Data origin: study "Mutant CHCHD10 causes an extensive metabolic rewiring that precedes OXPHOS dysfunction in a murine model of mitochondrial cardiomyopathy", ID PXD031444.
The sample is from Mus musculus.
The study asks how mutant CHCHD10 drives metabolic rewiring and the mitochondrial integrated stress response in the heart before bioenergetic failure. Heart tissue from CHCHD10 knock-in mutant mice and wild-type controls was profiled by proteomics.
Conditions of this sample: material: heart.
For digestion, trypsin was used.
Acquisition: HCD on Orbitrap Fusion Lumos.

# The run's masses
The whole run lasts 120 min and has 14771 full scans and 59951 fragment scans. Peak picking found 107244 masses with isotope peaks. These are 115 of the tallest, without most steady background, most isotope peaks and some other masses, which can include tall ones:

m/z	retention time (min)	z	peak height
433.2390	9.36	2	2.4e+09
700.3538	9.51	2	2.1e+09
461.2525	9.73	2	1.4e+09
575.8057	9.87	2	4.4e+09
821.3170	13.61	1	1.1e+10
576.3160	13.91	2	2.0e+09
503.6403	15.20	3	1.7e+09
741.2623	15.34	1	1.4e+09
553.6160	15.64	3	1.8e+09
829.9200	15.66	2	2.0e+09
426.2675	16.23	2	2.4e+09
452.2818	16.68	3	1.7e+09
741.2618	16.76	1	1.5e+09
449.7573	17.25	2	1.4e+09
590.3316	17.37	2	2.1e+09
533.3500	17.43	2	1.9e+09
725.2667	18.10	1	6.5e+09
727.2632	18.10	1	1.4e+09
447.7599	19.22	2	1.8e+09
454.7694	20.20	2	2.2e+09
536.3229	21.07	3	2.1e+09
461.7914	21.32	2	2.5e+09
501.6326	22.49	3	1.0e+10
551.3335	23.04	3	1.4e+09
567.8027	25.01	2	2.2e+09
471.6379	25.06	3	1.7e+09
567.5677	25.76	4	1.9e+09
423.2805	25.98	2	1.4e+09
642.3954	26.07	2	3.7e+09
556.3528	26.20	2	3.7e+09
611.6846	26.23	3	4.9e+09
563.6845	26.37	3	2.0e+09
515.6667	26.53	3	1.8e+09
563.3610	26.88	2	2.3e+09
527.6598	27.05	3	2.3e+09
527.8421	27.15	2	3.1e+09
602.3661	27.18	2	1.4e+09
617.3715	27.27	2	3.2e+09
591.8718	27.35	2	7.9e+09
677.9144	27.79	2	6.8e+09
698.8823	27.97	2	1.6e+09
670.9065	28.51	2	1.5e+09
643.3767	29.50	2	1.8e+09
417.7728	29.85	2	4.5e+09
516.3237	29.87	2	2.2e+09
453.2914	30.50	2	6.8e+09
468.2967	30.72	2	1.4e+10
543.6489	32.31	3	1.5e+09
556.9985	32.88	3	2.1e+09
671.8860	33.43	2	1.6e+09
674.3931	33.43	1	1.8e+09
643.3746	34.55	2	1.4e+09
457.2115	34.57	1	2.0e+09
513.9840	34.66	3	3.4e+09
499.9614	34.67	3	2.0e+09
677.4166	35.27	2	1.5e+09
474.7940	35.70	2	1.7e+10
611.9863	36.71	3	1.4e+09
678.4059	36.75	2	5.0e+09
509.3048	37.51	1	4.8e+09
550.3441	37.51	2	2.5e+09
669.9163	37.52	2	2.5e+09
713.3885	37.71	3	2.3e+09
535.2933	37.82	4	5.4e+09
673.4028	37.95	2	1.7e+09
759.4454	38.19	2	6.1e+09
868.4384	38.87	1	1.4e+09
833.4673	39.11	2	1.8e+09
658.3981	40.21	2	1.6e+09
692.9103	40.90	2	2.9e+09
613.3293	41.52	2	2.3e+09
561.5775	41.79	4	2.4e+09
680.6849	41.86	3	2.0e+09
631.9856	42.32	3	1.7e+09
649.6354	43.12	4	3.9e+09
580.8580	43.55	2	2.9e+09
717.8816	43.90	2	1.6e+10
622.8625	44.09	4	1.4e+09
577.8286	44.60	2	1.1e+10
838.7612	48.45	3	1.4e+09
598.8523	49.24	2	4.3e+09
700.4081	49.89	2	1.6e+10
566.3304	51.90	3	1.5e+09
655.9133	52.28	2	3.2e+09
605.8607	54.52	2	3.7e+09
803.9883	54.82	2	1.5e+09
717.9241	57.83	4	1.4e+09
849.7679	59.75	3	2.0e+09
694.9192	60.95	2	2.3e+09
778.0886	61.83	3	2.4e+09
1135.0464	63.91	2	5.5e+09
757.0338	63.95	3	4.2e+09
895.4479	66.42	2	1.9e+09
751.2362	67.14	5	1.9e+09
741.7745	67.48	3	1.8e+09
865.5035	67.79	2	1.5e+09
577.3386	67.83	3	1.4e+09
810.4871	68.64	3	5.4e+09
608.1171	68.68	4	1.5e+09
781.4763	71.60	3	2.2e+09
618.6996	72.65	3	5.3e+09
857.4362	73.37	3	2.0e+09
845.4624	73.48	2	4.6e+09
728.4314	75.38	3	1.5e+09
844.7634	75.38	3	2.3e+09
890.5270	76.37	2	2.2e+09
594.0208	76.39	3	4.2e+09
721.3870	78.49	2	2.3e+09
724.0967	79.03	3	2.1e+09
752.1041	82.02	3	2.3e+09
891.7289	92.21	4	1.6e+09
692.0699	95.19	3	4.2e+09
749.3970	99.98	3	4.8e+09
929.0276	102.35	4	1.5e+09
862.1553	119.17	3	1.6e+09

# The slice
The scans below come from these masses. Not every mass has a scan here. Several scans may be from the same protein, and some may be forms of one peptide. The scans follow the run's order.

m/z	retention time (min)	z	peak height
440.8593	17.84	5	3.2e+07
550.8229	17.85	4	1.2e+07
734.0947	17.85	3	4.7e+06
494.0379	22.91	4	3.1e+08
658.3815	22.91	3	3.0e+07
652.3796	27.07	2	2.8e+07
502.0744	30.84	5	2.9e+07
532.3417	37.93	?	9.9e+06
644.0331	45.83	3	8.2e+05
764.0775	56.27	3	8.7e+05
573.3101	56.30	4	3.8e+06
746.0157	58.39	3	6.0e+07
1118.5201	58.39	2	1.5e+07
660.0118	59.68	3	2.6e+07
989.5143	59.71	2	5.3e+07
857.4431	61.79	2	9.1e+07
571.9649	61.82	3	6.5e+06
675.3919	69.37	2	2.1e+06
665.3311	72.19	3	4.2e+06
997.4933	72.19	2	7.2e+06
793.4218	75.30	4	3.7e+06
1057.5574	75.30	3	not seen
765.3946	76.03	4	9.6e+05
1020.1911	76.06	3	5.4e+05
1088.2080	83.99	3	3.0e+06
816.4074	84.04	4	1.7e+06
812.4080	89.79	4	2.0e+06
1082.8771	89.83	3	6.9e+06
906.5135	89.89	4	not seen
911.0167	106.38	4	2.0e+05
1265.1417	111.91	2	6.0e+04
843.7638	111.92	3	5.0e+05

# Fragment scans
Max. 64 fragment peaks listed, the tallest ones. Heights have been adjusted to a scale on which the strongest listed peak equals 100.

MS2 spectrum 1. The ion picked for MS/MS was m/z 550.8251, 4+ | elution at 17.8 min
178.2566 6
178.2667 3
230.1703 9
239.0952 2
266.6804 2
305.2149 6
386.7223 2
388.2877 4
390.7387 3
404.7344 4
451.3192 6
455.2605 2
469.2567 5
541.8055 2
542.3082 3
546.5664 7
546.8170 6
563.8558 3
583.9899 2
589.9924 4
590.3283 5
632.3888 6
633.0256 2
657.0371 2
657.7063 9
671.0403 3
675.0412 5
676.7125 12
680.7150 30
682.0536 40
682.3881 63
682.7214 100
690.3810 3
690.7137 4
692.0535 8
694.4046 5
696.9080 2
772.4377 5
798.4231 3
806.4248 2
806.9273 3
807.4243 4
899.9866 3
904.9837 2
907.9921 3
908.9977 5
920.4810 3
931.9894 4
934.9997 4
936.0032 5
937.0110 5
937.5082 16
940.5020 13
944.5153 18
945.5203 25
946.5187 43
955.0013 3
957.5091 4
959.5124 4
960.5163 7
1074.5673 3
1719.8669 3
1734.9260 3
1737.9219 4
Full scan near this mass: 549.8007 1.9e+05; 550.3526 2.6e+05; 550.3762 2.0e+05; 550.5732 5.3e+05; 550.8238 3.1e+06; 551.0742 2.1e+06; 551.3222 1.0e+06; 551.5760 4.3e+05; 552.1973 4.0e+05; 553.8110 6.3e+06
Annotated peaks: [(451.3192, "y1 +K(+304.21)"), (694.4046, "y3 +NE"), (563.8558, "y4^2 +K(+304.21)"), (632.3888, "y5^2 +H"), (696.9080, "y6^2 +E"), (266.6804, "b2^2 +(+304.21)-AR"), (404.7344, "b4^2 +FE"), (937.5082, "b5 +E"), (469.2567, "b5^2"), (1074.5673, "b6 +H"), (583.9899, "b9^3 +K(+304.21)NE"), (920.4810, "b5-NH3"), (546.5664, "precursor-NH3^4"), (305.2149, "tag ion"), (546.8170, "precursor-NH3^4 M+1")]
Peptide: (+304.21)-ARFEEHK(+304.21)NEK(+304.21)
Confidence: 90%

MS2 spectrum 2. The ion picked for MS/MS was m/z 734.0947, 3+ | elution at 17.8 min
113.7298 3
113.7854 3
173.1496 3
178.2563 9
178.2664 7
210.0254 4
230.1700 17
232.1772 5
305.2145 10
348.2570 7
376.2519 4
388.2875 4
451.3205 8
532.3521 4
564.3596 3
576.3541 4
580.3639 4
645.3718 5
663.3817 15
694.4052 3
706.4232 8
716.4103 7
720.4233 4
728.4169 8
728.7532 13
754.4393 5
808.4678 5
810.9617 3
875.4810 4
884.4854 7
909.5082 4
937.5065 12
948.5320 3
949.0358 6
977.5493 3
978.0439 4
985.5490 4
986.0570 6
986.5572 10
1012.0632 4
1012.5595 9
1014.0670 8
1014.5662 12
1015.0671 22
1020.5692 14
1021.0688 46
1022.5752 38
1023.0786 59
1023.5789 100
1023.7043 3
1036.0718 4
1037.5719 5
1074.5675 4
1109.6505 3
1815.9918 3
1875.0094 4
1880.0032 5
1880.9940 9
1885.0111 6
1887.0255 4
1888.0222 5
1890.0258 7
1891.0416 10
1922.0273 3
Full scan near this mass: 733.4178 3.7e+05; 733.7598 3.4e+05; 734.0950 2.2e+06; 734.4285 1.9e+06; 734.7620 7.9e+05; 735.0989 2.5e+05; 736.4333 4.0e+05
Same neutral mass as scan 1, at another charge and at about the same time. The peaks in common include scan 1's b5, b6, y1 and y3.
Annotated peaks: [(451.3205, "y1 +K(+304.21)"), (580.3639, "y2 +E"), (694.4052, "y3 +N"), (376.2519, "b1 +(+304.21)-A"), (532.3521, "b2 +R"), (808.4678, "b4 +FE"), (937.5065, "b5 +E"), (1074.5675, "b6 +H"), (810.9617, "b8^2 +K(+304.21)N"), (875.4810, "b9^2 +E"), (348.2570, "a1"), (909.5082, "a5"), (728.4169, "precursor-NH3^3"), (305.2145, "tag ion"), (728.7532, "precursor-NH3^3 M+1")]
Peptide: (+304.21)-ARFEEHK(+304.21)NEK(+304.21)
Confidence: 90%

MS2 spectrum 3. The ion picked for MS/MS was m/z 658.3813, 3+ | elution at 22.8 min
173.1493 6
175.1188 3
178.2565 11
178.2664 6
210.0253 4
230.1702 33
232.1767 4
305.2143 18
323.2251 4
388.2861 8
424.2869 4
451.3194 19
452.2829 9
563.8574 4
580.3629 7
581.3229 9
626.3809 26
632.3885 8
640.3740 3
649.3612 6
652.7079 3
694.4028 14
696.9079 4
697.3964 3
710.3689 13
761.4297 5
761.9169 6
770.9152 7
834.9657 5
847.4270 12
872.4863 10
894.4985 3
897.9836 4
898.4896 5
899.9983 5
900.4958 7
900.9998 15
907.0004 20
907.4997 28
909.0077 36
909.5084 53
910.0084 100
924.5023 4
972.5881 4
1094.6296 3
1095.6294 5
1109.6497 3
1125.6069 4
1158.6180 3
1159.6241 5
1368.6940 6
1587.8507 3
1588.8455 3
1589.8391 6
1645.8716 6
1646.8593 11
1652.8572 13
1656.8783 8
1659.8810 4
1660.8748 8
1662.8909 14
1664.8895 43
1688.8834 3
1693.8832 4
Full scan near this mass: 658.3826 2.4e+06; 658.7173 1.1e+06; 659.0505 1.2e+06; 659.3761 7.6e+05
Compared with scan 2, this peptide measures about 227.14 Da lighter. Recurring here: that scan's y1, y2 and y3. Shifted by that mass, divided by the ion's charge: that scan's b4 to 581.3229 (b2 here), b5 to 710.3689 (b3 here), b6 to 847.4270 (b4 here), b8^2 to 697.3964 (b6^2 here), b9^2 to 761.9169 (b7^2 here).
Annotated peaks: [(451.3194, "y1 +K(+304.21)"), (580.3629, "y2 +E"), (694.4028, "y3 +N"), (563.8574, "y4^2 +K(+304.21)"), (632.3885, "y5^2 +H"), (696.9079, "y6^2 +E"), (761.4297, "y7^2 +E"), (452.2829, "b1 +(+304.21)-F"), (581.3229, "b2 +E"), (710.3689, "b3 +E"), (847.4270, "b4 +H"), (640.3740, "b5^2 +K(+304.21)"), (697.3964, "b6^2 +N"), (761.9169, "b7^2 +E"), (424.2869, "a1"), (652.7079, "precursor-NH3^3"), (305.2143, "tag ion")]
Peptide: (+304.21)-FEEHK(+304.21)NEK(+304.21)
Confidence: 99%

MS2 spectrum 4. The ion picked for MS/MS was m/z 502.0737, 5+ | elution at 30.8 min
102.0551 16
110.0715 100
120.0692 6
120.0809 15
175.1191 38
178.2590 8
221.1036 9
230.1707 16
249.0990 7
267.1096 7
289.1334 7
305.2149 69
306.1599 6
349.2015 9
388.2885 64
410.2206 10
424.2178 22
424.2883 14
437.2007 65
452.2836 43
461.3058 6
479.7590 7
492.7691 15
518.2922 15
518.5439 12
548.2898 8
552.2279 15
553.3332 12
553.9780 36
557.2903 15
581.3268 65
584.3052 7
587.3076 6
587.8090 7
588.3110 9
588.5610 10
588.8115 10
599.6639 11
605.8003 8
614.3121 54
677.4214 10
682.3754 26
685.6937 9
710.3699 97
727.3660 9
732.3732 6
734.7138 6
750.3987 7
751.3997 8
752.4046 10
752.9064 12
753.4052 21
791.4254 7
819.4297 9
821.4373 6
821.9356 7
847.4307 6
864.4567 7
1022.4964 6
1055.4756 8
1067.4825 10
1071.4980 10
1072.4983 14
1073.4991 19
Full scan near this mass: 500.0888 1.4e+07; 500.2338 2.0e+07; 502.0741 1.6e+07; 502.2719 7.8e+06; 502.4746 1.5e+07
Relative to scan 3, the neutral mass is about 533.21 Da heavier. Shared peaks include that scan's b1, b2, b3 and b4.
Annotated peaks: [(175.1191, "y1 +R"), (306.1599, "y2 +M"), (437.2007, "y3 +M"), (552.2279, "y4 +D"), (492.7691, "y5^2 +K(+304.21)"), (557.2903, "y6^2 +E"), (614.3121, "y7^2 +N"), (553.9780, "y8^3 +K(+304.21)"), (599.6639, "y9^3 +H"), (685.6937, "y11^3 +EE"), (452.2836, "b1 +(+304.21)-F"), (581.3268, "b2 +E"), (710.3699, "b3 +E"), (847.4307, "b4 +H"), (424.2178, "b4^2"), (289.1334, "y2-NH3"), (548.2898, "y6-H2O^2"), (605.8003, "y7-NH3^2"), (752.9064, "b7-H2O^2"), (753.4052, "b7-NH3^2"), (424.2883, "a1"), (553.3332, "a2"), (682.3754, "a3"), (819.4297, "a4"), (249.0990, "internal EH-H2O"), (267.1096, "internal EH"), (791.4254, "internal NEK(+304.21)D"), (102.0551, "E immonium"), (110.0715, "H immonium"), (120.0809, "F immonium"), (305.2149, "tag ion")]
Peptide: (+304.21)-FEEHK(+304.21)NEK(+304.21)DMMR
Confidence: 99%

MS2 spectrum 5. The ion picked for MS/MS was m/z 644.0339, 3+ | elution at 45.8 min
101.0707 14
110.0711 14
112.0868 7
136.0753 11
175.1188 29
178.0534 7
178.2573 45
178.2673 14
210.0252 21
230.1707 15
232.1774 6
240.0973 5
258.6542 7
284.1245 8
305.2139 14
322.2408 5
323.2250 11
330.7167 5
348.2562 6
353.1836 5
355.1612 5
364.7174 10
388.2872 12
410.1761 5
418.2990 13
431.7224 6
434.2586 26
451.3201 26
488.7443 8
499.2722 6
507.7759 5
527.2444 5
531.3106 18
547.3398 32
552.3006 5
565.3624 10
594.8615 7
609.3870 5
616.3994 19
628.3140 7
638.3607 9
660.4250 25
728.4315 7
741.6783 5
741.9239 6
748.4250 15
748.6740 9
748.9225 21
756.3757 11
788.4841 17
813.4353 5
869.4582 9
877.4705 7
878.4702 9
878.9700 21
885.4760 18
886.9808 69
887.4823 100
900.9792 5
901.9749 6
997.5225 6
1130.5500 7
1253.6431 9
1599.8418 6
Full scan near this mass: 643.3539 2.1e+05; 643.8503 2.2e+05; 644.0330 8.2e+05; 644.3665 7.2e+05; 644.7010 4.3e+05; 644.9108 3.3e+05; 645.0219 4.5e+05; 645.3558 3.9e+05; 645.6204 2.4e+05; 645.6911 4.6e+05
Annotated peaks: [(175.1188, "y1 +R"), (258.6542, "y4^2 +ANR"), (507.7759, "y8^2"), (748.9225, "y12^2"), (434.2586, "b1 +(+304.21)-E"), (547.3398, "b2 +L"), (660.4250, "b3 +L"), (788.4841, "b4 +Q"), (499.2722, "y4-NH3"), (628.3140, "y5-NH3"), (756.3757, "y6-NH3"), (869.4582, "y7-NH3"), (997.5225, "y8-NH3"), (1253.6431, "y10-NH3"), (638.3607, "precursor-NH3^3"), (101.0707, "Q immonium"), (112.0868, "R-NH3 immonium"), (305.2139, "tag ion")]
Peptide: (+304.21)-ELLQQQLQEANRR
Confidence: 99%

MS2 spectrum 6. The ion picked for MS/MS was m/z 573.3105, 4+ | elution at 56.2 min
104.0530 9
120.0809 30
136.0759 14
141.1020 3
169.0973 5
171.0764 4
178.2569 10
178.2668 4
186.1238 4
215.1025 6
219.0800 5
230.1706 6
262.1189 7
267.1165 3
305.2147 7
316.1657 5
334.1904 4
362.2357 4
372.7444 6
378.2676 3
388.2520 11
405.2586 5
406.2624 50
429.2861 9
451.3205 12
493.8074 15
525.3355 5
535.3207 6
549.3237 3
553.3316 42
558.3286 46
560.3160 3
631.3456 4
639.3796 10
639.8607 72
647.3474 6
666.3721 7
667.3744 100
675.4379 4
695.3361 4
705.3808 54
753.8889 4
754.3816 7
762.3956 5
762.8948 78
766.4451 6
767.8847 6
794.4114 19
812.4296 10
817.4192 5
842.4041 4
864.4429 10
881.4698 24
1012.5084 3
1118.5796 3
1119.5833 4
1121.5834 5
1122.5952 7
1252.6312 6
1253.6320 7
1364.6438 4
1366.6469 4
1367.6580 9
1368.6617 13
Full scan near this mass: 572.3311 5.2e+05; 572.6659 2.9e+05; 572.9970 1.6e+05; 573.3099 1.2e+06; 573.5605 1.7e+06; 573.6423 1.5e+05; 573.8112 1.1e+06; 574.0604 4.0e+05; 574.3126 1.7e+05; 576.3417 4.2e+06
Annotated peaks: [(451.3205, "y1 +K(+304.21)"), (372.7444, "y3^2 +HR"), (429.2861, "y4^2 +I"), (493.8074, "y5^2 +E"), (558.3286, "y6^2 +E"), (639.8607, "y7^2 +Y"), (705.3808, "y8^2 +M"), (762.8948, "y9^2 +D"), (812.4296, "y10^2 +V"), (406.2624, "b1 +(+304.21)-T"), (553.3316, "b2 +F"), (667.3744, "b3 +N"), (766.4451, "b4 +V"), (881.4698, "b5 +D"), (1012.5084, "b6 +M"), (842.4041, "b11^2"), (549.3237, "y6-H2O^2"), (631.3456, "y7-NH3^2"), (753.8889, "y9-H2O^2"), (754.3816, "y9-NH3^2"), (535.3207, "b2-H2O"), (864.4429, "b5-NH3"), (378.2676, "a1"), (525.3355, "a2"), (639.3796, "a3"), (215.1025, "internal VD"), (262.1189, "internal FN"), (104.0530, "M immonium"), (120.0809, "F immonium"), (136.0759, "Y immonium"), (305.2147, "tag ion")]
Peptide: (+304.21)-TFNVDMYEEIHRK(+304.21)
Confidence: 99%

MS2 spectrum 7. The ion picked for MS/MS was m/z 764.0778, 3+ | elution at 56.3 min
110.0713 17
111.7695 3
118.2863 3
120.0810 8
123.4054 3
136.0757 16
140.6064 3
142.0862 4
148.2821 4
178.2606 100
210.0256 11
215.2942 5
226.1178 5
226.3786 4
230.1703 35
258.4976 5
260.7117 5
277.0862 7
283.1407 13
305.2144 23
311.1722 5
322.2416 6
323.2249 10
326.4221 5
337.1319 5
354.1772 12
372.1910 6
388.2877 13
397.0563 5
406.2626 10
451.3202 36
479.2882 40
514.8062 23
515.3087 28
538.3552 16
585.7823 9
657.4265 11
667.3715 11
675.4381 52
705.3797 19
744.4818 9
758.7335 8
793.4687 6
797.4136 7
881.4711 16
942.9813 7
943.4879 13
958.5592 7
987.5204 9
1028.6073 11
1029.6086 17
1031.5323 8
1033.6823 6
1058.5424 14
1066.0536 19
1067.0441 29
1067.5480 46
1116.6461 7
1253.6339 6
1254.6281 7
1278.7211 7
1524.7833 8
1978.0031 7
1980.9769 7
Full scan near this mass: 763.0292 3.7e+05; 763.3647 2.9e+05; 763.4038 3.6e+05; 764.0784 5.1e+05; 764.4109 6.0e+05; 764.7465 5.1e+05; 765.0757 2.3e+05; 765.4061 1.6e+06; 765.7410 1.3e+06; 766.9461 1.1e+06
The same neutral mass as scan 6, in a different charge state and at about the same time. Shared peaks include that scan's b1, b3, b5, y1 and y8^2.
Annotated peaks: [(451.3202, "y1 +K(+304.21)"), (744.4818, "y3 +HR"), (1278.7211, "y7"), (705.3797, "y8^2 +M"), (1524.7833, "y9 +D"), (942.9813, "y12^2 +FNV"), (406.2626, "b1 +(+304.21)-T"), (667.3715, "b3 +FN"), (881.4711, "b5 +VD"), (110.0713, "H immonium"), (120.0810, "F immonium"), (136.0757, "Y immonium"), (305.2144, "tag ion"), (943.4879, "y12^2 M+1")]
Peptide: (+304.21)-TFNVDMYEEIHRK(+304.21)
Confidence: 99%

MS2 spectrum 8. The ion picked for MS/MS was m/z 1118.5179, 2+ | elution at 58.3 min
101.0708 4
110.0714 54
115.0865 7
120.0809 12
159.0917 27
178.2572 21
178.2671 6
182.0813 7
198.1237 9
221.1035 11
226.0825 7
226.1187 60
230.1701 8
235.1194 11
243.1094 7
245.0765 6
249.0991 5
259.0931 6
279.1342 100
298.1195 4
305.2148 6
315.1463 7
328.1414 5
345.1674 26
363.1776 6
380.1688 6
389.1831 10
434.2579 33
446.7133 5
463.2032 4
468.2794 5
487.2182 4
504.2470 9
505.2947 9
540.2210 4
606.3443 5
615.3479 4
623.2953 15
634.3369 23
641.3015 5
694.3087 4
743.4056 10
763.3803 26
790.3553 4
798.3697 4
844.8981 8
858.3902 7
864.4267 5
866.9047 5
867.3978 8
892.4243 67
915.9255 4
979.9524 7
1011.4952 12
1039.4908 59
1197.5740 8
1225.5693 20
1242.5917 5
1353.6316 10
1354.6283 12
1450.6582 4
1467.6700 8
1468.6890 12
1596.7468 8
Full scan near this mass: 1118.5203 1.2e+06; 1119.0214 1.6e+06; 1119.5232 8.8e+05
Annotated peaks: [(182.0813, "y1 +Y"), (279.1342, "y2 +P"), (504.2470, "y4 +PQ"), (641.3015, "y5 +H"), (434.2579, "b1 +(+304.21)-E"), (505.2947, "b2 +A"), (634.3369, "b3 +E"), (763.3803, "b4 +E"), (892.4243, "b5 +E"), (1039.4908, "b6 +F"), (1225.5693, "b7 +W"), (1353.6316, "b8 +Q"), (1467.6700, "b9 +N"), (866.9047, "b11^2 +QH"), (389.1831, "y3-H2O"), (487.2182, "y4-NH3"), (1450.6582, "b9-NH3"), (858.3902, "b11-NH3^2"), (606.3443, "a3"), (864.4267, "a5"), (1011.4952, "a6"), (1197.5740, "a7"), (198.1237, "internal PQ-CO"), (226.1187, "internal PQ"), (235.1194, "internal HP"), (243.1094, "internal QN"), (259.0931, "internal EE"), (315.1463, "internal WQ"), (363.1776, "internal QHP"), (380.1688, "internal NQH"), (101.0708, "Q immonium"), (110.0714, "H immonium"), (120.0809, "F immonium"), (159.0917, "W immonium"), (305.2148, "tag ion"), (1354.6283, "b8 M+1")]
Peptide: (+304.21)-EAEEEFWQNQHPQPY
Confidence: 99%

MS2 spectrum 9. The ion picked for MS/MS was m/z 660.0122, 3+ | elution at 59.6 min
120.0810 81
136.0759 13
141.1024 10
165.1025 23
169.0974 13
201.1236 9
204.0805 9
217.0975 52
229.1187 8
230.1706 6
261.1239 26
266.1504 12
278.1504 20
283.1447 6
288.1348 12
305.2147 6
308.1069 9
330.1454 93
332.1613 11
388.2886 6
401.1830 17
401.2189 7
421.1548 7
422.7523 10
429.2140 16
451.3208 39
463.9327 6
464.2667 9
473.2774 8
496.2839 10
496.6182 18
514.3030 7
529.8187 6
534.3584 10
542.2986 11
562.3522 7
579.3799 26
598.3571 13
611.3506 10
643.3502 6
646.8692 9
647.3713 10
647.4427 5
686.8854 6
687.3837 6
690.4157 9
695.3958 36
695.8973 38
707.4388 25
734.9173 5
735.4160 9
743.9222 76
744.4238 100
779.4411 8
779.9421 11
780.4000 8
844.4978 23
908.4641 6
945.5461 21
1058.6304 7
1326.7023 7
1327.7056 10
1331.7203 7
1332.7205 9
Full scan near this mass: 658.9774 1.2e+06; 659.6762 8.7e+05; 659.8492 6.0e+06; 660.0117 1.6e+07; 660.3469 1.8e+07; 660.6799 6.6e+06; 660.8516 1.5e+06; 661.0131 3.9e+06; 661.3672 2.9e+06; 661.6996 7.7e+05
Annotated peaks: [(451.3208, "y1 +K(+304.21)"), (579.3799, "y2 +Q"), (707.4388, "y3 +Q"), (844.4978, "y4 +H"), (422.7523, "y4^2"), (945.5461, "y5 +T"), (473.2774, "y5^2"), (1058.6304, "y6 +L"), (529.8187, "y6^2"), (611.3506, "y7^2 +Y"), (646.8692, "y8^2 +A"), (695.3958, "y9^2 +P"), (743.9222, "y10^2 +P"), (779.4411, "y11^2 +A"), (261.1239, "b2 +(+42.01)-AF"), (421.1548, "b3 +C(+57.02)"), (562.3522, "y2-NH3"), (690.4157, "y3-NH3"), (464.2667, "y5-H2O^2"), (686.8854, "y9-NH3^2"), (734.9173, "y10-H2O^2"), (735.4160, "y10-NH3^2"), (141.1024, "internal AP-CO"), (169.0974, "internal AP"), (266.1504, "internal APP"), (308.1069, "internal FC(+57.02)"), (332.1613, "internal PAY"), (429.2140, "internal PPAY"), (542.2986, "internal PPAYL"), (643.3502, "internal PPAYLT"), (120.0810, "F immonium"), (136.0759, "Y immonium"), (305.2147, "tag ion"), (647.3713, "y8^2 M+1"), (687.3837, "y9-NH3^2 M+1"), (695.8973, "y9^2 M+1"), (744.4238, "y10^2 M+1"), (779.9421, "y11^2 M+1")]
Peptide: (+42.01)-AFC(+57.02)APPAYLTHQQK(+304.21)
Confidence: 99%

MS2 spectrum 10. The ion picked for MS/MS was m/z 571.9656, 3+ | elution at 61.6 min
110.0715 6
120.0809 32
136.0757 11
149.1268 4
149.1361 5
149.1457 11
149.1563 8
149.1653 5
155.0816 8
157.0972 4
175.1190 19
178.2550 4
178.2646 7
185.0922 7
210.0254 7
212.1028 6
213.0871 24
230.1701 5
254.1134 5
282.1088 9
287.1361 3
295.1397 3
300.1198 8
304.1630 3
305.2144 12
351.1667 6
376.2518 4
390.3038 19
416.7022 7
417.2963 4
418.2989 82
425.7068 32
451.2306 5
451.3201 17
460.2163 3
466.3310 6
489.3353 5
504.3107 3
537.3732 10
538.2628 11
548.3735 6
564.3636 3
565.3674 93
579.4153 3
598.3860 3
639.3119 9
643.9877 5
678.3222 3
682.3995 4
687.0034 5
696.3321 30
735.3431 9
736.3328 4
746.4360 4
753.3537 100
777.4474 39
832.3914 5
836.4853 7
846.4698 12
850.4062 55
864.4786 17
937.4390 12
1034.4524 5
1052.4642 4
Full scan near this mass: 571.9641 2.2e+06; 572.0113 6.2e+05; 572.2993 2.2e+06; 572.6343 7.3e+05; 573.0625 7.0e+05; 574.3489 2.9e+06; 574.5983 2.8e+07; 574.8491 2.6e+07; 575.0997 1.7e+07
Annotated peaks: [(175.1190, "y1 +R"), (304.1630, "y2 +E"), (451.2306, "y3 +F"), (538.2628, "y4 +S"), (639.3119, "y5 +T"), (696.3321, "y6 +G"), (753.3537, "y7 +G"), (850.4062, "y8 +P"), (425.7068, "y8^2"), (937.4390, "y9 +S"), (1052.4642, "y10 +D"), (418.2989, "b1 +(+304.21)-I"), (565.3674, "b2 +F"), (777.4474, "b4 +PD"), (864.4786, "b5 +S"), (287.1361, "y2-NH3"), (678.3222, "y6-H2O"), (735.3431, "y7-H2O"), (736.3328, "y7-NH3"), (832.3914, "y8-H2O"), (416.7022, "y8-H2O^2"), (460.2163, "y9-H2O^2"), (1034.4524, "y10-H2O"), (846.4698, "b5-H2O"), (390.3038, "a1"), (537.3732, "a2"), (836.4853, "a5"), (155.0816, "internal PG"), (157.0972, "internal SP-CO"), (185.0922, "internal SP"), (212.1028, "internal PGG"), (213.0871, "internal PD"), (282.1088, "internal PDS-H2O"), (300.1198, "internal PDS"), (120.0809, "F immonium"), (305.2144, "tag ion")]
Peptide: (+304.21)-IFPDSPGGTSFER
Confidence: 99%

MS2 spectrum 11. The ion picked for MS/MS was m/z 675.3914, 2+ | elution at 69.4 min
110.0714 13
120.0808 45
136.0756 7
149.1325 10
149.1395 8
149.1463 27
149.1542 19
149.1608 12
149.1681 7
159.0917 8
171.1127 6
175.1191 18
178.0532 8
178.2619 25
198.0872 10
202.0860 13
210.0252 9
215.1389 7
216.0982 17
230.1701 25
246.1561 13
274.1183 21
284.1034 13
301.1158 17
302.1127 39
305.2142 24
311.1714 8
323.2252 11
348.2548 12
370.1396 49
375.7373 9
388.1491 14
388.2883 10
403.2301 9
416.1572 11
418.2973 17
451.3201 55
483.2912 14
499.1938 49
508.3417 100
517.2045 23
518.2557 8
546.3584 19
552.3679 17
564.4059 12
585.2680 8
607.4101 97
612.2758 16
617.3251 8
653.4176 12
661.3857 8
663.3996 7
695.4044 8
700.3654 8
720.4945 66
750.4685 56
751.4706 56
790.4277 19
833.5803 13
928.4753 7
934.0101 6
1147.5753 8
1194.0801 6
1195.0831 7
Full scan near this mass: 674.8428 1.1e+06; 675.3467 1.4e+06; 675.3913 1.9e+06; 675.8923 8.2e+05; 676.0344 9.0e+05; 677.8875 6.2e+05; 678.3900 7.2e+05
Annotated peaks: [(451.3201, "y1 +K(+304.21)"), (508.3417, "y2 +G"), (607.4101, "y3 +V"), (720.4945, "y4 +I"), (833.5803, "y5 +L"), (302.1127, "b2 +DW"), (416.1572, "b3 +N"), (517.2045, "b4 +T"), (284.1034, "b2-H2O"), (499.1938, "b4-H2O"), (612.2758, "b5-H2O"), (274.1183, "a2"), (159.0917, "W immonium"), (305.2142, "tag ion")]
Peptide: DWNTLIVGK(+304.21)
Confidence: 99%

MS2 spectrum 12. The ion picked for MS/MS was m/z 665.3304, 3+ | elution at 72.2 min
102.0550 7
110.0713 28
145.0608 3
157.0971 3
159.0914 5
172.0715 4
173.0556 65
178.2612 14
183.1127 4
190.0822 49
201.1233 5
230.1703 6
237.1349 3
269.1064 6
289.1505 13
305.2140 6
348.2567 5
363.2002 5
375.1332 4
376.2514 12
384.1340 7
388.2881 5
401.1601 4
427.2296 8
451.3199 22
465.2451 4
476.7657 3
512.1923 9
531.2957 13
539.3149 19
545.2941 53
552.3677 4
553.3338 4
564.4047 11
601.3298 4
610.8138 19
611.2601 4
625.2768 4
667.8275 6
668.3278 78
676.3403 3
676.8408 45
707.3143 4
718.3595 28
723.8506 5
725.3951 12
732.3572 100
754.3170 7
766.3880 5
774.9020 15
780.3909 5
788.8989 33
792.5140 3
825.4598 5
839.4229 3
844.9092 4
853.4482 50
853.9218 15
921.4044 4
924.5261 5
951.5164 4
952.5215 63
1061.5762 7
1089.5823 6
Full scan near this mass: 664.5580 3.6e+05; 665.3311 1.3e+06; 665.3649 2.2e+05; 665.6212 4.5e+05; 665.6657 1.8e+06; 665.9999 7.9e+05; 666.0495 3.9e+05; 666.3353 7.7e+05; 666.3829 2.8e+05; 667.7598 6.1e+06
Annotated peaks: [(190.0822, "y2 +GN"), (289.1505, "y3 +V"), (376.2514, "b1 +(+304.21)-A"), (539.3149, "b2 +Y"), (725.3951, "b3 +W"), (853.4482, "b4 +Q"), (952.5215, "b5 +V"), (1089.5823, "b6 +H"), (545.2941, "b6^2"), (610.8138, "b7^2 +M"), (668.3278, "b8^2 +D"), (732.3572, "b9^2 +Q"), (788.8989, "b10^2 +L"), (172.0715, "y2-H2O"), (173.0556, "y2-NH3"), (723.8506, "b9-NH3^2"), (780.3909, "b10-NH3^2"), (844.9092, "b11-NH3^2"), (348.2567, "a1"), (825.4598, "a4"), (924.5261, "a5"), (157.0971, "internal VG"), (237.1349, "internal VH"), (269.1064, "internal HM"), (375.1332, "internal MDQ"), (384.1340, "internal HMD"), (512.1923, "internal HMDQ"), (102.0550, "E immonium"), (110.0713, "H immonium"), (159.0914, "W immonium"), (305.2140, "tag ion")]
Peptide: (+304.21)-AYWQVHMDQLEVGN
Confidence: 99%

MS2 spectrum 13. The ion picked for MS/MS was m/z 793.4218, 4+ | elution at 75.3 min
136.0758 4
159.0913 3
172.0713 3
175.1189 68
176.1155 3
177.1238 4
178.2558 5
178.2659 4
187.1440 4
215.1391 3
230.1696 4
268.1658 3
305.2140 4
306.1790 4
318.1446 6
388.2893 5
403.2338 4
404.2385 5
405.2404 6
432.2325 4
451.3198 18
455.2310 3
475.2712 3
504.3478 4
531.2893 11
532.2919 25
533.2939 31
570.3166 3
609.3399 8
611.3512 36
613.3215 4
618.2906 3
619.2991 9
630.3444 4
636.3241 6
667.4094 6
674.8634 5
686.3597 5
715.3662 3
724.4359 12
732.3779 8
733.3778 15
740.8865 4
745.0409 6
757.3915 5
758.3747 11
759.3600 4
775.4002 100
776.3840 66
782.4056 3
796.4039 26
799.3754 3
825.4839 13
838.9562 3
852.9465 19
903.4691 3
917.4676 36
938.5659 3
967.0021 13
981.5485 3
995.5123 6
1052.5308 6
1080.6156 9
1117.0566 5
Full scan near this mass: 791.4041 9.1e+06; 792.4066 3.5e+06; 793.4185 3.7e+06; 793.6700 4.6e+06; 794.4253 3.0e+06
Annotated peaks: [(451.3198, "y1 +K(+304.21)"), (611.3512, "y2 +C(+57.02)"), (306.1790, "y2^2"), (724.4359, "y3 +L"), (825.4839, "y4 +T"), (938.5659, "y5 +L"), (504.3478, "b2 +(+304.21)-KA"), (667.4094, "b3 +Y"), (981.5485, "b5 +WQ"), (1080.6156, "b6 +V"), (609.3399, "b7^2 +H"), (674.8634, "b8^2 +M"), (732.3779, "b9^2 +D"), (796.4039, "b10^2 +Q"), (852.9465, "b11^2 +L"), (917.4676, "b12^2 +E"), (967.0021, "b13^2 +V"), (995.5123, "b14^2 +G"), (1052.5308, "b15^2 +N"), (1117.0566, "b16^2 +E"), (745.0409, "b16^3"), (404.2385, "y4-H2O^2"), (903.4691, "y13-NH3^2"), (172.0713, "internal GN"), (187.1440, "internal LT-CO"), (215.1391, "internal LT"), (136.0758, "Y immonium"), (159.0913, "W immonium"), (305.2140, "tag ion")]
Peptide: (+304.21)-KAYWQVHMDQLEVGNELTLC(+57.02)K(+304.21)
Confidence: 50%
Runners-up: K(+304.21)AYWQVHMDQLEVGNELTLC(+57.02)K(+304.21) 50%

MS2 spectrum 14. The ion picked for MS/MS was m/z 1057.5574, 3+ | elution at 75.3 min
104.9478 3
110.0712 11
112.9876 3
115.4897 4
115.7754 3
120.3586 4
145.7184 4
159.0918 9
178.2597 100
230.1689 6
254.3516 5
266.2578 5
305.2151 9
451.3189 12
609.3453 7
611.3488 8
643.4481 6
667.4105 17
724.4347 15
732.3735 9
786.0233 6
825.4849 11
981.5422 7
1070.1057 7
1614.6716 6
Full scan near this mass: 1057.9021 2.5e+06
Annotated peaks: [(451.3189, "y1 +K(+304.21)"), (611.3488, "y2 +C(+57.02)"), (724.4347, "y3 +L"), (825.4849, "y4 +T"), (667.4105, "b3 +(+304.21)-KAY"), (981.5422, "b5 +WQ"), (609.3453, "b7^2 +VH"), (732.3735, "b9^2 +MD"), (110.0712, "H immonium"), (159.0918, "W immonium"), (305.2151, "tag ion")]
Peptide: (+304.21)-KAYWQVHMDQLEVGNELTLC(+57.02)K(+304.21)
Confidence: 50%
Runners-up: K(+304.21)AYWQVHMDQLEVGNELTLC(+57.02)K(+304.21) 35%

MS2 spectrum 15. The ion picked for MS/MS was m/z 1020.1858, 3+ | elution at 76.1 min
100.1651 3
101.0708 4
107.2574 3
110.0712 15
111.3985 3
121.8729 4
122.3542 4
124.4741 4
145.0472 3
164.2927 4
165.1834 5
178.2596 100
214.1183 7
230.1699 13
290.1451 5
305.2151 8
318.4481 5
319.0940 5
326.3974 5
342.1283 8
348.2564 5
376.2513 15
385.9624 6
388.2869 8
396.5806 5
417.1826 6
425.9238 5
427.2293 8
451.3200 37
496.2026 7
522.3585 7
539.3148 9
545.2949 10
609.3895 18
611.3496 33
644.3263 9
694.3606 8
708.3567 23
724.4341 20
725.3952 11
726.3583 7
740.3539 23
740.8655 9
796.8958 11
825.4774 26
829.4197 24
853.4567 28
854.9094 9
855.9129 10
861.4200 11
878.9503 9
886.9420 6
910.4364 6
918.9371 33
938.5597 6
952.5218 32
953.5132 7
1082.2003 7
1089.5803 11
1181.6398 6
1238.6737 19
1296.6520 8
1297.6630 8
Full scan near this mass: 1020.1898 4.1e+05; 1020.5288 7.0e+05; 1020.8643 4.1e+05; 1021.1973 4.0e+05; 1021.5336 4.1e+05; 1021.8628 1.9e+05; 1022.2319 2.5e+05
Relative to scan 12, this peptide measures about 1064.57 Da heavier. Recurring here: scan 12's b1, b2, b3, b4, b5, b6 and b6^2.
Annotated peaks: [(451.3200, "y1 +K(+304.21)"), (611.3496, "y2 +C(+57.02)"), (724.4341, "y3 +L"), (825.4774, "y4 +T"), (938.5597, "y5 +L"), (1238.6737, "y8 +GNE"), (376.2513, "b1 +(+304.21)-A"), (539.3148, "b2 +Y"), (725.3952, "b3 +W"), (853.4567, "b4 +Q"), (952.5218, "b5 +V"), (1089.5803, "b6 +H"), (545.2949, "b6^2"), (740.3539, "b9^2 +M(+15.99)DQ"), (796.8958, "b10^2 +L"), (861.4200, "b11^2 +E"), (348.2564, "a1"), (101.0708, "Q immonium"), (110.0712, "H immonium"), (305.2151, "tag ion")]
Peptide: (+304.21)-AYWQVHM(+15.99)DQLEVGNELTLC(+57.02)K(+304.21)
Confidence: 90%

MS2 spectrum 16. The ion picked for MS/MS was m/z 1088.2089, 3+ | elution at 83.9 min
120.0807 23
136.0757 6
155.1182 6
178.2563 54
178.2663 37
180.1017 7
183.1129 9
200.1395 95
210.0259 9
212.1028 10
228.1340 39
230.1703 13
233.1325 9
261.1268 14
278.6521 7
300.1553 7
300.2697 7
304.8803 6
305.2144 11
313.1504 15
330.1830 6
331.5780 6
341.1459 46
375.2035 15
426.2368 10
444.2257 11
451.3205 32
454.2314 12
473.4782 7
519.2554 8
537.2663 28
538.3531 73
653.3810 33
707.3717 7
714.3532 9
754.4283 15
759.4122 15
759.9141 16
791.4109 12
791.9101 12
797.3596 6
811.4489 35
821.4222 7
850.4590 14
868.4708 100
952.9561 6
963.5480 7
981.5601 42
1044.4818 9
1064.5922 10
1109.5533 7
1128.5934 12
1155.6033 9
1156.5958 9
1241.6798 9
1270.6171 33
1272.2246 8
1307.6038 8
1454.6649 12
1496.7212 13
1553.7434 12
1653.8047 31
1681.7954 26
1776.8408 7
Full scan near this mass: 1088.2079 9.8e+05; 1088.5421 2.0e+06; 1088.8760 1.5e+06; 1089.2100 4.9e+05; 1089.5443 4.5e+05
Annotated peaks: [(451.3205, "y1 +K(+304.21)"), (538.3531, "y2 +S"), (653.3810, "y3 +D"), (754.4283, "y4 +T"), (811.4489, "y5 +G"), (868.4708, "y6 +G"), (981.5601, "y7 +L"), (1128.5934, "y8 +M(+15.99)"), (1241.6798, "y9 +L"), (791.4109, "y13^2"), (228.1340, "b2 +NI"), (375.2035, "b3 +F"), (1155.6033, "b9"), (1270.6171, "b10 +D"), (1496.7212, "b12 +PE"), (1553.7434, "b13 +G"), (1681.7954, "b14 +Q"), (850.4590, "y6-H2O"), (963.5480, "y7-H2O"), (1064.5922, "y8-CH4SO"), (759.4122, "y13-CH4SO^2"), (444.2257, "b4-H2O"), (200.1395, "a2"), (1653.8047, "a14"), (212.1028, "internal PGG"), (233.1325, "internal LM(+15.99)-CO"), (261.1268, "internal LM(+15.99)"), (300.1553, "internal GEL"), (341.1459, "internal PGGE"), (454.2314, "internal PGGEL"), (120.0807, "F immonium"), (136.0757, "Y immonium"), (305.2144, "tag ion"), (759.9141, "y13-CH4SO^2 M+1"), (791.9101, "y13^2 M+1")]
Peptide: NIFSFYLNRDPEGQPGGELM(+15.99)LGGTDSK(+304.21)
Confidence: 95%

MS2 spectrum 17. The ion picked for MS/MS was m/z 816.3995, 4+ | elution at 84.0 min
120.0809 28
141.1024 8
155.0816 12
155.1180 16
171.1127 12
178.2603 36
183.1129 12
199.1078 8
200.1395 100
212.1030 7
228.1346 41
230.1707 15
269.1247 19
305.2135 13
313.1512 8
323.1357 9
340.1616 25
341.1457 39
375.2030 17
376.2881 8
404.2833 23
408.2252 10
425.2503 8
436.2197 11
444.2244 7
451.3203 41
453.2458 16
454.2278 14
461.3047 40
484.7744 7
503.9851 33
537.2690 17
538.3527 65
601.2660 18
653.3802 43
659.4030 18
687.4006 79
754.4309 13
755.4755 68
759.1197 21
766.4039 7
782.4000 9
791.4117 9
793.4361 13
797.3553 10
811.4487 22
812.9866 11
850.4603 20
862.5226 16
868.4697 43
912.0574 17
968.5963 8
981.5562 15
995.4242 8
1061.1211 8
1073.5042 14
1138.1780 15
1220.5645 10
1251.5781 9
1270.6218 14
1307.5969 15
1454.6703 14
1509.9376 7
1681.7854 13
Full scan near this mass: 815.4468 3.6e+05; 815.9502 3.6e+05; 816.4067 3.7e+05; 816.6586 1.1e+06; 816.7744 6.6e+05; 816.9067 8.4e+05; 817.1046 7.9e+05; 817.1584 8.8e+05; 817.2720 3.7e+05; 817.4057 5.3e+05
The same neutral mass as scan 16, at another charge and at about the same time. A modification may sit on another residue here, which would move the fragments between the two sites. Recurring here: scan 16's y1, y2, y3, y4, y5, y6, y7 and y13^2.
Annotated peaks: [(451.3203, "y1 +K(+304.21)"), (538.3527, "y2 +S"), (653.3802, "y3 +D"), (754.4309, "y4 +T"), (811.4487, "y5 +G"), (868.4697, "y6 +G"), (981.5562, "y7 +L"), (791.4117, "y13^2"), (228.1346, "b2 +NI"), (375.2030, "b3 +F"), (1270.6218, "b10"), (1681.7854, "b14"), (793.4361, "y5-H2O"), (850.4603, "y6-H2O"), (782.4000, "y13-H2O^2"), (444.2244, "b4-H2O"), (200.1395, "a2"), (601.2660, "internal P(+15.99)GGELM"), (120.0809, "F immonium"), (305.2135, "tag ion")]
Peptide: NIFSFYLNRDPEGQP(+15.99)GGELMLGGTDSK(+304.21)
Confidence: 65%
Runners-up: NIFSFYLNRDPEGQPGGELM(+15.99)LGGTDSK(+304.21) 25%

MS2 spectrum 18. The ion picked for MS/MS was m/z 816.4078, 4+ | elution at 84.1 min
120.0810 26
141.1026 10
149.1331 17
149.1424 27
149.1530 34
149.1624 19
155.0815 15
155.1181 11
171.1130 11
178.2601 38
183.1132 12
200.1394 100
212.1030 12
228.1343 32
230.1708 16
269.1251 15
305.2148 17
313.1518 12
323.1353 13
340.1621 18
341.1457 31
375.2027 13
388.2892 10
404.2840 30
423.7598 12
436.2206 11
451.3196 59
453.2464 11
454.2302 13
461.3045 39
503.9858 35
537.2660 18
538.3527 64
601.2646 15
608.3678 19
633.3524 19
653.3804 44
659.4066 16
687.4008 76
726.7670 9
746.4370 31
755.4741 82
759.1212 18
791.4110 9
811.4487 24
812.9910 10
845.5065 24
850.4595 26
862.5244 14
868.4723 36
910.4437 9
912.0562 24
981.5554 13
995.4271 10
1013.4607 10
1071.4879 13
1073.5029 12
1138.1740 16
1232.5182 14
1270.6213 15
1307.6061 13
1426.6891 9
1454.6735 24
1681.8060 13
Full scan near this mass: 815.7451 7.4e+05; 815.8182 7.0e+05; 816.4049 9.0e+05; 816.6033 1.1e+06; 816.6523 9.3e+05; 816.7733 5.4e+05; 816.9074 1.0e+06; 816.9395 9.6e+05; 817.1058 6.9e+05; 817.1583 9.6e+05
The same neutral mass as scan 16, in a different charge state and at about the same time. A modification may sit on another residue here, which would move the fragments between the two sites. The peaks in common include scan 16's b14, y1, y2, y3, y5, y6, y7 and y13^2.
Annotated peaks: [(451.3196, "y1 +K(+304.21)"), (538.3527, "y2 +S"), (653.3804, "y3 +D"), (811.4487, "y5 +GT"), (868.4723, "y6 +G"), (981.5554, "y7 +L"), (791.4110, "y13^2"), (228.1343, "b2 +NI"), (375.2027, "b3 +F"), (1270.6213, "b10"), (1681.8060, "b14"), (850.4595, "y6-H2O"), (200.1394, "a2"), (601.2646, "internal P(+15.99)GGELM"), (120.0810, "F immonium"), (305.2148, "tag ion")]
Peptide: NIFSFYLNRDPEGQP(+15.99)GGELMLGGTDSK(+304.21)
Confidence: 65%
Runners-up: NIFSFYLNRDPEGQPGGELM(+15.99)LGGTDSK(+304.21) 25%

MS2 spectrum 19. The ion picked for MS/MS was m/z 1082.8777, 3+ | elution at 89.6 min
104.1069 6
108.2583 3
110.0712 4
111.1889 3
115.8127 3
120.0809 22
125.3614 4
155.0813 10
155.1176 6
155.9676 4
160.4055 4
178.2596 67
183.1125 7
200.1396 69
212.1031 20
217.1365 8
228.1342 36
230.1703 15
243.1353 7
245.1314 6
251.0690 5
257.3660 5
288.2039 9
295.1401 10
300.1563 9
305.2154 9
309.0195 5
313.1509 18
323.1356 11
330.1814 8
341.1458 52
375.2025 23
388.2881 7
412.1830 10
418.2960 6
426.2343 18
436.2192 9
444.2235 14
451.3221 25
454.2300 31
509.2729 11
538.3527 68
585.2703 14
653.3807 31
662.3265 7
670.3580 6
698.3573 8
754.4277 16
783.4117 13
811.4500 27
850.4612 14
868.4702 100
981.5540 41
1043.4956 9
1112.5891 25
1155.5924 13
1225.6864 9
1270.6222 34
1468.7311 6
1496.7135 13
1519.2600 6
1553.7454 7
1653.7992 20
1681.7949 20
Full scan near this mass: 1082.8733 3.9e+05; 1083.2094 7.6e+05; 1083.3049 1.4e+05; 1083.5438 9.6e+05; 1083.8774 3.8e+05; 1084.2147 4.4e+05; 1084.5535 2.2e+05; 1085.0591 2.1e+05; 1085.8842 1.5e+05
Against scan 16, this peptide measures about 15.99 Da lighter. Recurring here: that scan's b14, y1, y2, y3, y4, y5, y6 and y7. Shifted by that mass, divided by the ion's charge: scan 16's y8 to 1112.5891, y9 to 1225.6864, y13^2 to 783.4117.
Annotated peaks: [(451.3221, "y1 +K(+304.21)"), (538.3527, "y2 +S"), (653.3807, "y3 +D"), (754.4277, "y4 +T"), (811.4500, "y5 +G"), (868.4702, "y6 +G"), (981.5540, "y7 +L"), (1112.5891, "y8 +M"), (1225.6864, "y9 +L"), (783.4117, "y13^2"), (228.1342, "b2 +NI"), (375.2025, "b3 +F"), (1155.5924, "b9"), (1270.6222, "b10 +D"), (1496.7135, "b12 +PE"), (1553.7454, "b13 +G"), (1681.7949, "b14 +Q"), (850.4612, "y6-H2O"), (444.2235, "b4-H2O"), (200.1396, "a2"), (1468.7311, "a12"), (1653.7992, "a14"), (155.0813, "internal PG"), (212.1031, "internal PGG"), (217.1365, "internal LM-CO"), (243.1353, "internal EL"), (245.1314, "internal LM"), (300.1563, "internal GEL"), (341.1458, "internal PGGE"), (412.1830, "internal PEGQ"), (454.2300, "internal PGGEL"), (585.2703, "internal PGGELM"), (120.0809, "F immonium"), (305.2154, "tag ion")]
Peptide: NIFSFYLNRDPEGQPGGELMLGGTDSK(+304.21)
Confidence: 99%

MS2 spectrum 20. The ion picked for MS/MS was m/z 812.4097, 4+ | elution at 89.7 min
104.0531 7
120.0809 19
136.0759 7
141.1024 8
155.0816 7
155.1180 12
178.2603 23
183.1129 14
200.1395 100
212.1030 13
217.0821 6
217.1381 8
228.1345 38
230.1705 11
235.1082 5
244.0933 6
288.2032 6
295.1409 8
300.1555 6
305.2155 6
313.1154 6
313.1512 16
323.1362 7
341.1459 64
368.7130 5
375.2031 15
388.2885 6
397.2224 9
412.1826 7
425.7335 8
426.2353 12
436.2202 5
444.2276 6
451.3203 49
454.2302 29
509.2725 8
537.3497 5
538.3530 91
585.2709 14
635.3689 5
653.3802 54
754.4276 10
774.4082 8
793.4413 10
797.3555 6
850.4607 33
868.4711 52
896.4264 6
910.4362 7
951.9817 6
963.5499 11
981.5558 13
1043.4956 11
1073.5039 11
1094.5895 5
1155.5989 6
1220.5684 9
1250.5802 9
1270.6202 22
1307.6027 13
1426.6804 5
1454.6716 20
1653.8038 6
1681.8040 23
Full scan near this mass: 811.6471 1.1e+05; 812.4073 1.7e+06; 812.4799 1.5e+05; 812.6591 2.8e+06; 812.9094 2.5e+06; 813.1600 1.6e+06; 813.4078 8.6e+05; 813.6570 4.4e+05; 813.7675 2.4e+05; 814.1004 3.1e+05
Same neutral mass as scan 19, in a different charge state and at about the same time. Shared peaks include that scan's b10, b14, y1, y2, y3, y4, y6 and y7.
Annotated peaks: [(451.3203, "y1 +K(+304.21)"), (538.3530, "y2 +S"), (653.3802, "y3 +D"), (754.4276, "y4 +T"), (868.4711, "y6 +GG"), (981.5558, "y7 +L"), (228.1345, "b2 +NI"), (375.2031, "b3 +F"), (1155.5989, "b9"), (1270.6202, "b10 +D"), (1681.8040, "b14"), (635.3689, "y3-H2O"), (368.7130, "y4-H2O^2"), (793.4413, "y5-H2O"), (397.2224, "y5-H2O^2"), (850.4607, "y6-H2O"), (425.7335, "y6-H2O^2"), (963.5499, "y7-H2O"), (1094.5895, "y8-H2O"), (774.4082, "y13-H2O^2"), (444.2276, "b4-H2O"), (200.1395, "a2"), (1653.8038, "a14"), (155.0816, "internal PG"), (212.1030, "internal PGG"), (217.0821, "internal TD"), (235.1082, "internal FS"), (244.0933, "internal GGE"), (300.1555, "internal GEL"), (341.1459, "internal PGGE"), (412.1826, "internal PEGQ"), (454.2302, "internal PGGEL"), (585.2709, "internal PGGELM"), (104.0531, "M immonium"), (120.0809, "F immonium"), (136.0759, "Y immonium"), (305.2155, "tag ion")]
Peptide: NIFSFYLNRDPEGQPGGELMLGGTDSK(+304.21)
Confidence: 90%

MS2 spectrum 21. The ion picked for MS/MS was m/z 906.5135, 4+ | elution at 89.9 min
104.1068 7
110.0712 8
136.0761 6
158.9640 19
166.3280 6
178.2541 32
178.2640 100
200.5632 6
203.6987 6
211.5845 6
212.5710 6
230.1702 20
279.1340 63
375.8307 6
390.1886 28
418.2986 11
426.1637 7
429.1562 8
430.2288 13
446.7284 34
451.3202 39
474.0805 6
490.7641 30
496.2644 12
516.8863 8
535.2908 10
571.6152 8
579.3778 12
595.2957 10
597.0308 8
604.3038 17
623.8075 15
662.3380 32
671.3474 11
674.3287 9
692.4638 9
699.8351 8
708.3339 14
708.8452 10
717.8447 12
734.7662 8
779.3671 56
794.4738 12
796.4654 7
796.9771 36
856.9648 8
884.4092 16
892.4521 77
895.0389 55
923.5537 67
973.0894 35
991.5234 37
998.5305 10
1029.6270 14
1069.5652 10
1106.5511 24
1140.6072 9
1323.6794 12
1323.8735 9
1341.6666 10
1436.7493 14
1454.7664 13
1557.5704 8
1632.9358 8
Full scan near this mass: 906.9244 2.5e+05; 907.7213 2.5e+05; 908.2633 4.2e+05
Annotated peaks: [(451.3202, "y1 +K(+304.21)"), (579.3778, "y2 +Q"), (692.4638, "y3 +L"), (796.9771, "y8^2"), (895.0389, "y10^2 +PV"), (597.0308, "y10^3"), (923.5537, "y11^2 +G"), (973.0894, "y12^2 +V"), (1029.6270, "y13^2 +L"), (708.3339, "b4"), (779.3671, "b5 +A"), (892.4521, "b6 +I"), (991.5234, "b7 +V"), (1106.5511, "b8 +D")]
Peptide: (+304.21)-GGC(+57.02)EAIVDTGTSLLVGPVE(-18.01)EVK(+304.21)ELQK(+304.21)
Confidence: 30%
Runners-up: (+304.21)-GGC(+57.02)EAIVDTGTSLLVGPVEE(-18.01)VK(+304.21)ELQK(+304.21) 30%; (+304.21)-GGC(+57.02)EAIVDTGTSLLVGPVEEVK(+304.21)E(-18.01)LQK(+304.21) 30%

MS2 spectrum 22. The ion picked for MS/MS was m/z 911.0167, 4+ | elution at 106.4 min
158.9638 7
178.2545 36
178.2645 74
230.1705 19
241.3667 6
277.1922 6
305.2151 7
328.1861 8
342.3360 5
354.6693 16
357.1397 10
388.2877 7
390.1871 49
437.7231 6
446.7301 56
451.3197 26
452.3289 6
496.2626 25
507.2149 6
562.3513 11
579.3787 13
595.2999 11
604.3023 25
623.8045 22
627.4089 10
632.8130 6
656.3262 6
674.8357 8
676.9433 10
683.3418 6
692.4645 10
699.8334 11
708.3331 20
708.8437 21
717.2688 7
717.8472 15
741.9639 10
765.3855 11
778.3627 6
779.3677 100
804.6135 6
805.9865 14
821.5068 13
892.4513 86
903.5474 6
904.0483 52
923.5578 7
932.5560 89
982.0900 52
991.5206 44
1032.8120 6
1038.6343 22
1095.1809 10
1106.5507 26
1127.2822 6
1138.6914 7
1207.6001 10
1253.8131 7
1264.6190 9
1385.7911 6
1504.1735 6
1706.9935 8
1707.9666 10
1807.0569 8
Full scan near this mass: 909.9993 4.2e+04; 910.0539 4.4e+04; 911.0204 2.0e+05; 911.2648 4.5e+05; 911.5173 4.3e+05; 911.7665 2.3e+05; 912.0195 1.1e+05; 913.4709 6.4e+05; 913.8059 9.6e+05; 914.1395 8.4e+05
Annotated peaks: [(451.3197, "y1 +K(+304.21)"), (579.3787, "y2 +Q"), (692.4645, "y3 +L"), (821.5068, "y4 +E"), (1253.8131, "y5 +K(+304.21)"), (627.4089, "y5^2"), (676.9433, "y6^2 +V"), (805.9865, "y8^2 +EE"), (904.0483, "y10^2 +PV"), (932.5560, "y11^2 +G"), (982.0900, "y12^2 +V"), (1038.6343, "y13^2 +L"), (1095.1809, "y14^2 +L"), (1138.6914, "y15^2 +S"), (708.3331, "b4"), (779.3677, "b5 +A"), (892.4513, "b6 +I"), (991.5206, "b7 +V"), (1106.5507, "b8 +D"), (1207.6001, "b9 +T"), (1264.6190, "b10 +G"), (562.3513, "y2-NH3"), (923.5578, "y11-H2O^2"), (328.1861, "internal IVD"), (305.2151, "tag ion")]
Peptide: (+304.21)-GGC(+57.02)EAIVDTGTSLLVGPVEEVK(+304.21)ELQK(+304.21)
Confidence: 99%

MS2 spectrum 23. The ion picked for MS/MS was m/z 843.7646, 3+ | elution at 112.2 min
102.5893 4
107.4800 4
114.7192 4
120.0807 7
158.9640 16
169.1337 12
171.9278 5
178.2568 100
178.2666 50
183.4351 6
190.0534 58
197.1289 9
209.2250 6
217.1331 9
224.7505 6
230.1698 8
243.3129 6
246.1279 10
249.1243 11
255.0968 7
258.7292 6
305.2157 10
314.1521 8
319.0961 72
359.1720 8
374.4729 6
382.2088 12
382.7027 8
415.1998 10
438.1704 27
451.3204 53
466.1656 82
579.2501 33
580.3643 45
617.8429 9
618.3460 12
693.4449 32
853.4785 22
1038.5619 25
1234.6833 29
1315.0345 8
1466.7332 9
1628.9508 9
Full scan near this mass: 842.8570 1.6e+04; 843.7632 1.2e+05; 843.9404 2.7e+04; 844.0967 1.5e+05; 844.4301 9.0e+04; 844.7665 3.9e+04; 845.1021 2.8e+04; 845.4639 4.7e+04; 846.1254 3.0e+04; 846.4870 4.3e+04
Annotated peaks: [(451.3204, "y1 +K(+304.21)"), (580.3643, "y2 +E"), (693.4449, "y3 +L"), (853.4785, "y4 +C(+57.02)"), (1038.5619, "y6 +GQ"), (1234.6833, "y8 +PV"), (617.8429, "y8^2"), (190.0534, "b1 +(+42.01)-M(+15.99)"), (319.0961, "b2 +E"), (466.1656, "b3 +F"), (579.2501, "b4 +L"), (255.0968, "b2-CH4SO"), (438.1704, "a3"), (169.1337, "internal PV-CO"), (197.1289, "internal PV"), (359.1720, "internal NPF"), (382.2088, "internal LGNP"), (120.0807, "F immonium"), (305.2157, "tag ion"), (618.3460, "y8^2 M+1")]
Peptide: (+42.01)-M(+15.99)EFLLGNPFSTPVGQC(+57.02)LEK(+304.21)
Confidence: 99%

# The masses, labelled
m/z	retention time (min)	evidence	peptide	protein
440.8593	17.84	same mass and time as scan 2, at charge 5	(+304.21)-ARFEEHK(+304.21)NEK(+304.21)	Ndufb9
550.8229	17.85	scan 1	(+304.21)-ARFEEHK(+304.21)NEK(+304.21)	Ndufb9
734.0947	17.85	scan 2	(+304.21)-ARFEEHK(+304.21)NEK(+304.21)	Ndufb9
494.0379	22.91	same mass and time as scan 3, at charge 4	(+304.21)-FEEHK(+304.21)NEK(+304.21)	Ndufb9
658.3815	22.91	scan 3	(+304.21)-FEEHK(+304.21)NEK(+304.21)	Ndufb9
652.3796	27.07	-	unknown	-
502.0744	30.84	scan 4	(+304.21)-FEEHK(+304.21)NEK(+304.21)DMMR	Ndufb9
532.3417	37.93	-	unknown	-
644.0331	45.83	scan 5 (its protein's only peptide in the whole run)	(+304.21)-ELLQQQLQEANRR	Gabpb2 (rests on one peptide)
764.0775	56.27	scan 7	(+304.21)-TFNVDMYEEIHRK(+304.21)	Gps1
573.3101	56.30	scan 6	(+304.21)-TFNVDMYEEIHRK(+304.21)	Gps1
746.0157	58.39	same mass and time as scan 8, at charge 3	(+304.21)-EAEEEFWQNQHPQPY	Ndufb9
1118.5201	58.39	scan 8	(+304.21)-EAEEEFWQNQHPQPY	Ndufb9
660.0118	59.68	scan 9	(+42.01)-AFC(+57.02)APPAYLTHQQK(+304.21)	Ndufb9
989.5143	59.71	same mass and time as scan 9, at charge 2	(+42.01)-AFC(+57.02)APPAYLTHQQK(+304.21)	Ndufb9
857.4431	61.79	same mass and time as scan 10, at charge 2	(+304.21)-IFPDSPGGTSFER	Ndufb9
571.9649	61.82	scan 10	(+304.21)-IFPDSPGGTSFER	Ndufb9
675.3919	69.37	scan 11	DWNTLIVGK(+304.21)	Prmt5
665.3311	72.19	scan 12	(+304.21)-AYWQVHMDQLEVGN	Ctsd
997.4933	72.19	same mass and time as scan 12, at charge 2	(+304.21)-AYWQVHMDQLEVGN	Ctsd
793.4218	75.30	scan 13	(+304.21)-KAYWQVHMDQLEVGNELTLC(+57.02)K(+304.21) (site uncertain)	Ctsd
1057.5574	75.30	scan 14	(+304.21)-KAYWQVHMDQLEVGNELTLC(+57.02)K(+304.21) (site uncertain)	Ctsd
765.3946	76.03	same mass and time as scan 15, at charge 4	(+304.21)-AYWQVHM(+15.99)DQLEVGNELTLC(+57.02)K(+304.21)	Ctsd
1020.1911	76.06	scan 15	(+304.21)-AYWQVHM(+15.99)DQLEVGNELTLC(+57.02)K(+304.21)	Ctsd
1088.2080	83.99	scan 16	NIFSFYLNRDPEGQPGGELM(+15.99)LGGTDSK(+304.21)	Ctsd
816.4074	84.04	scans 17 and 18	NIFSFYLNRDPEGQP(+15.99)GGELMLGGTDSK(+304.21) (site uncertain)	Ctsd
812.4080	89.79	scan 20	NIFSFYLNRDPEGQPGGELMLGGTDSK(+304.21)	Ctsd
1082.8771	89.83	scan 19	NIFSFYLNRDPEGQPGGELMLGGTDSK(+304.21)	Ctsd
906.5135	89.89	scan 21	(+304.21)-GGC(+57.02)EAIVDTGTSLLVGPVE(-18.01)EVK(+304.21)ELQK(+304.21) (site uncertain)	Ctsd
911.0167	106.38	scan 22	(+304.21)-GGC(+57.02)EAIVDTGTSLLVGPVEEVK(+304.21)ELQK(+304.21)	Ctsd
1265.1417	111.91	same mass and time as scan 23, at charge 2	(+42.01)-M(+15.99)EFLLGNPFSTPVGQC(+57.02)LEK(+304.21)	Tom1l2
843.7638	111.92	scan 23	(+42.01)-M(+15.99)EFLLGNPFSTPVGQC(+57.02)LEK(+304.21)	Tom1l2

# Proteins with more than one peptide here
- Scans 1, 2, 3, 4, 8, 9 and 10: 6 peptides of NADH dehydrogenase [ubiquinone] 1 beta subcomplex subunit 9 (Ndufb9, Q9CQJ8). These scans cover residues 2-15, 46-59 and 66-93 of its 179 residues.
- Scans 12, 13, 14, 15, 16, 17, 18, 19, 20, 21 and 22: 5 peptides of Cathepsin D (Ctsd, P18242). These scans cover residues 225-251 and 265-311 of its 410 residues.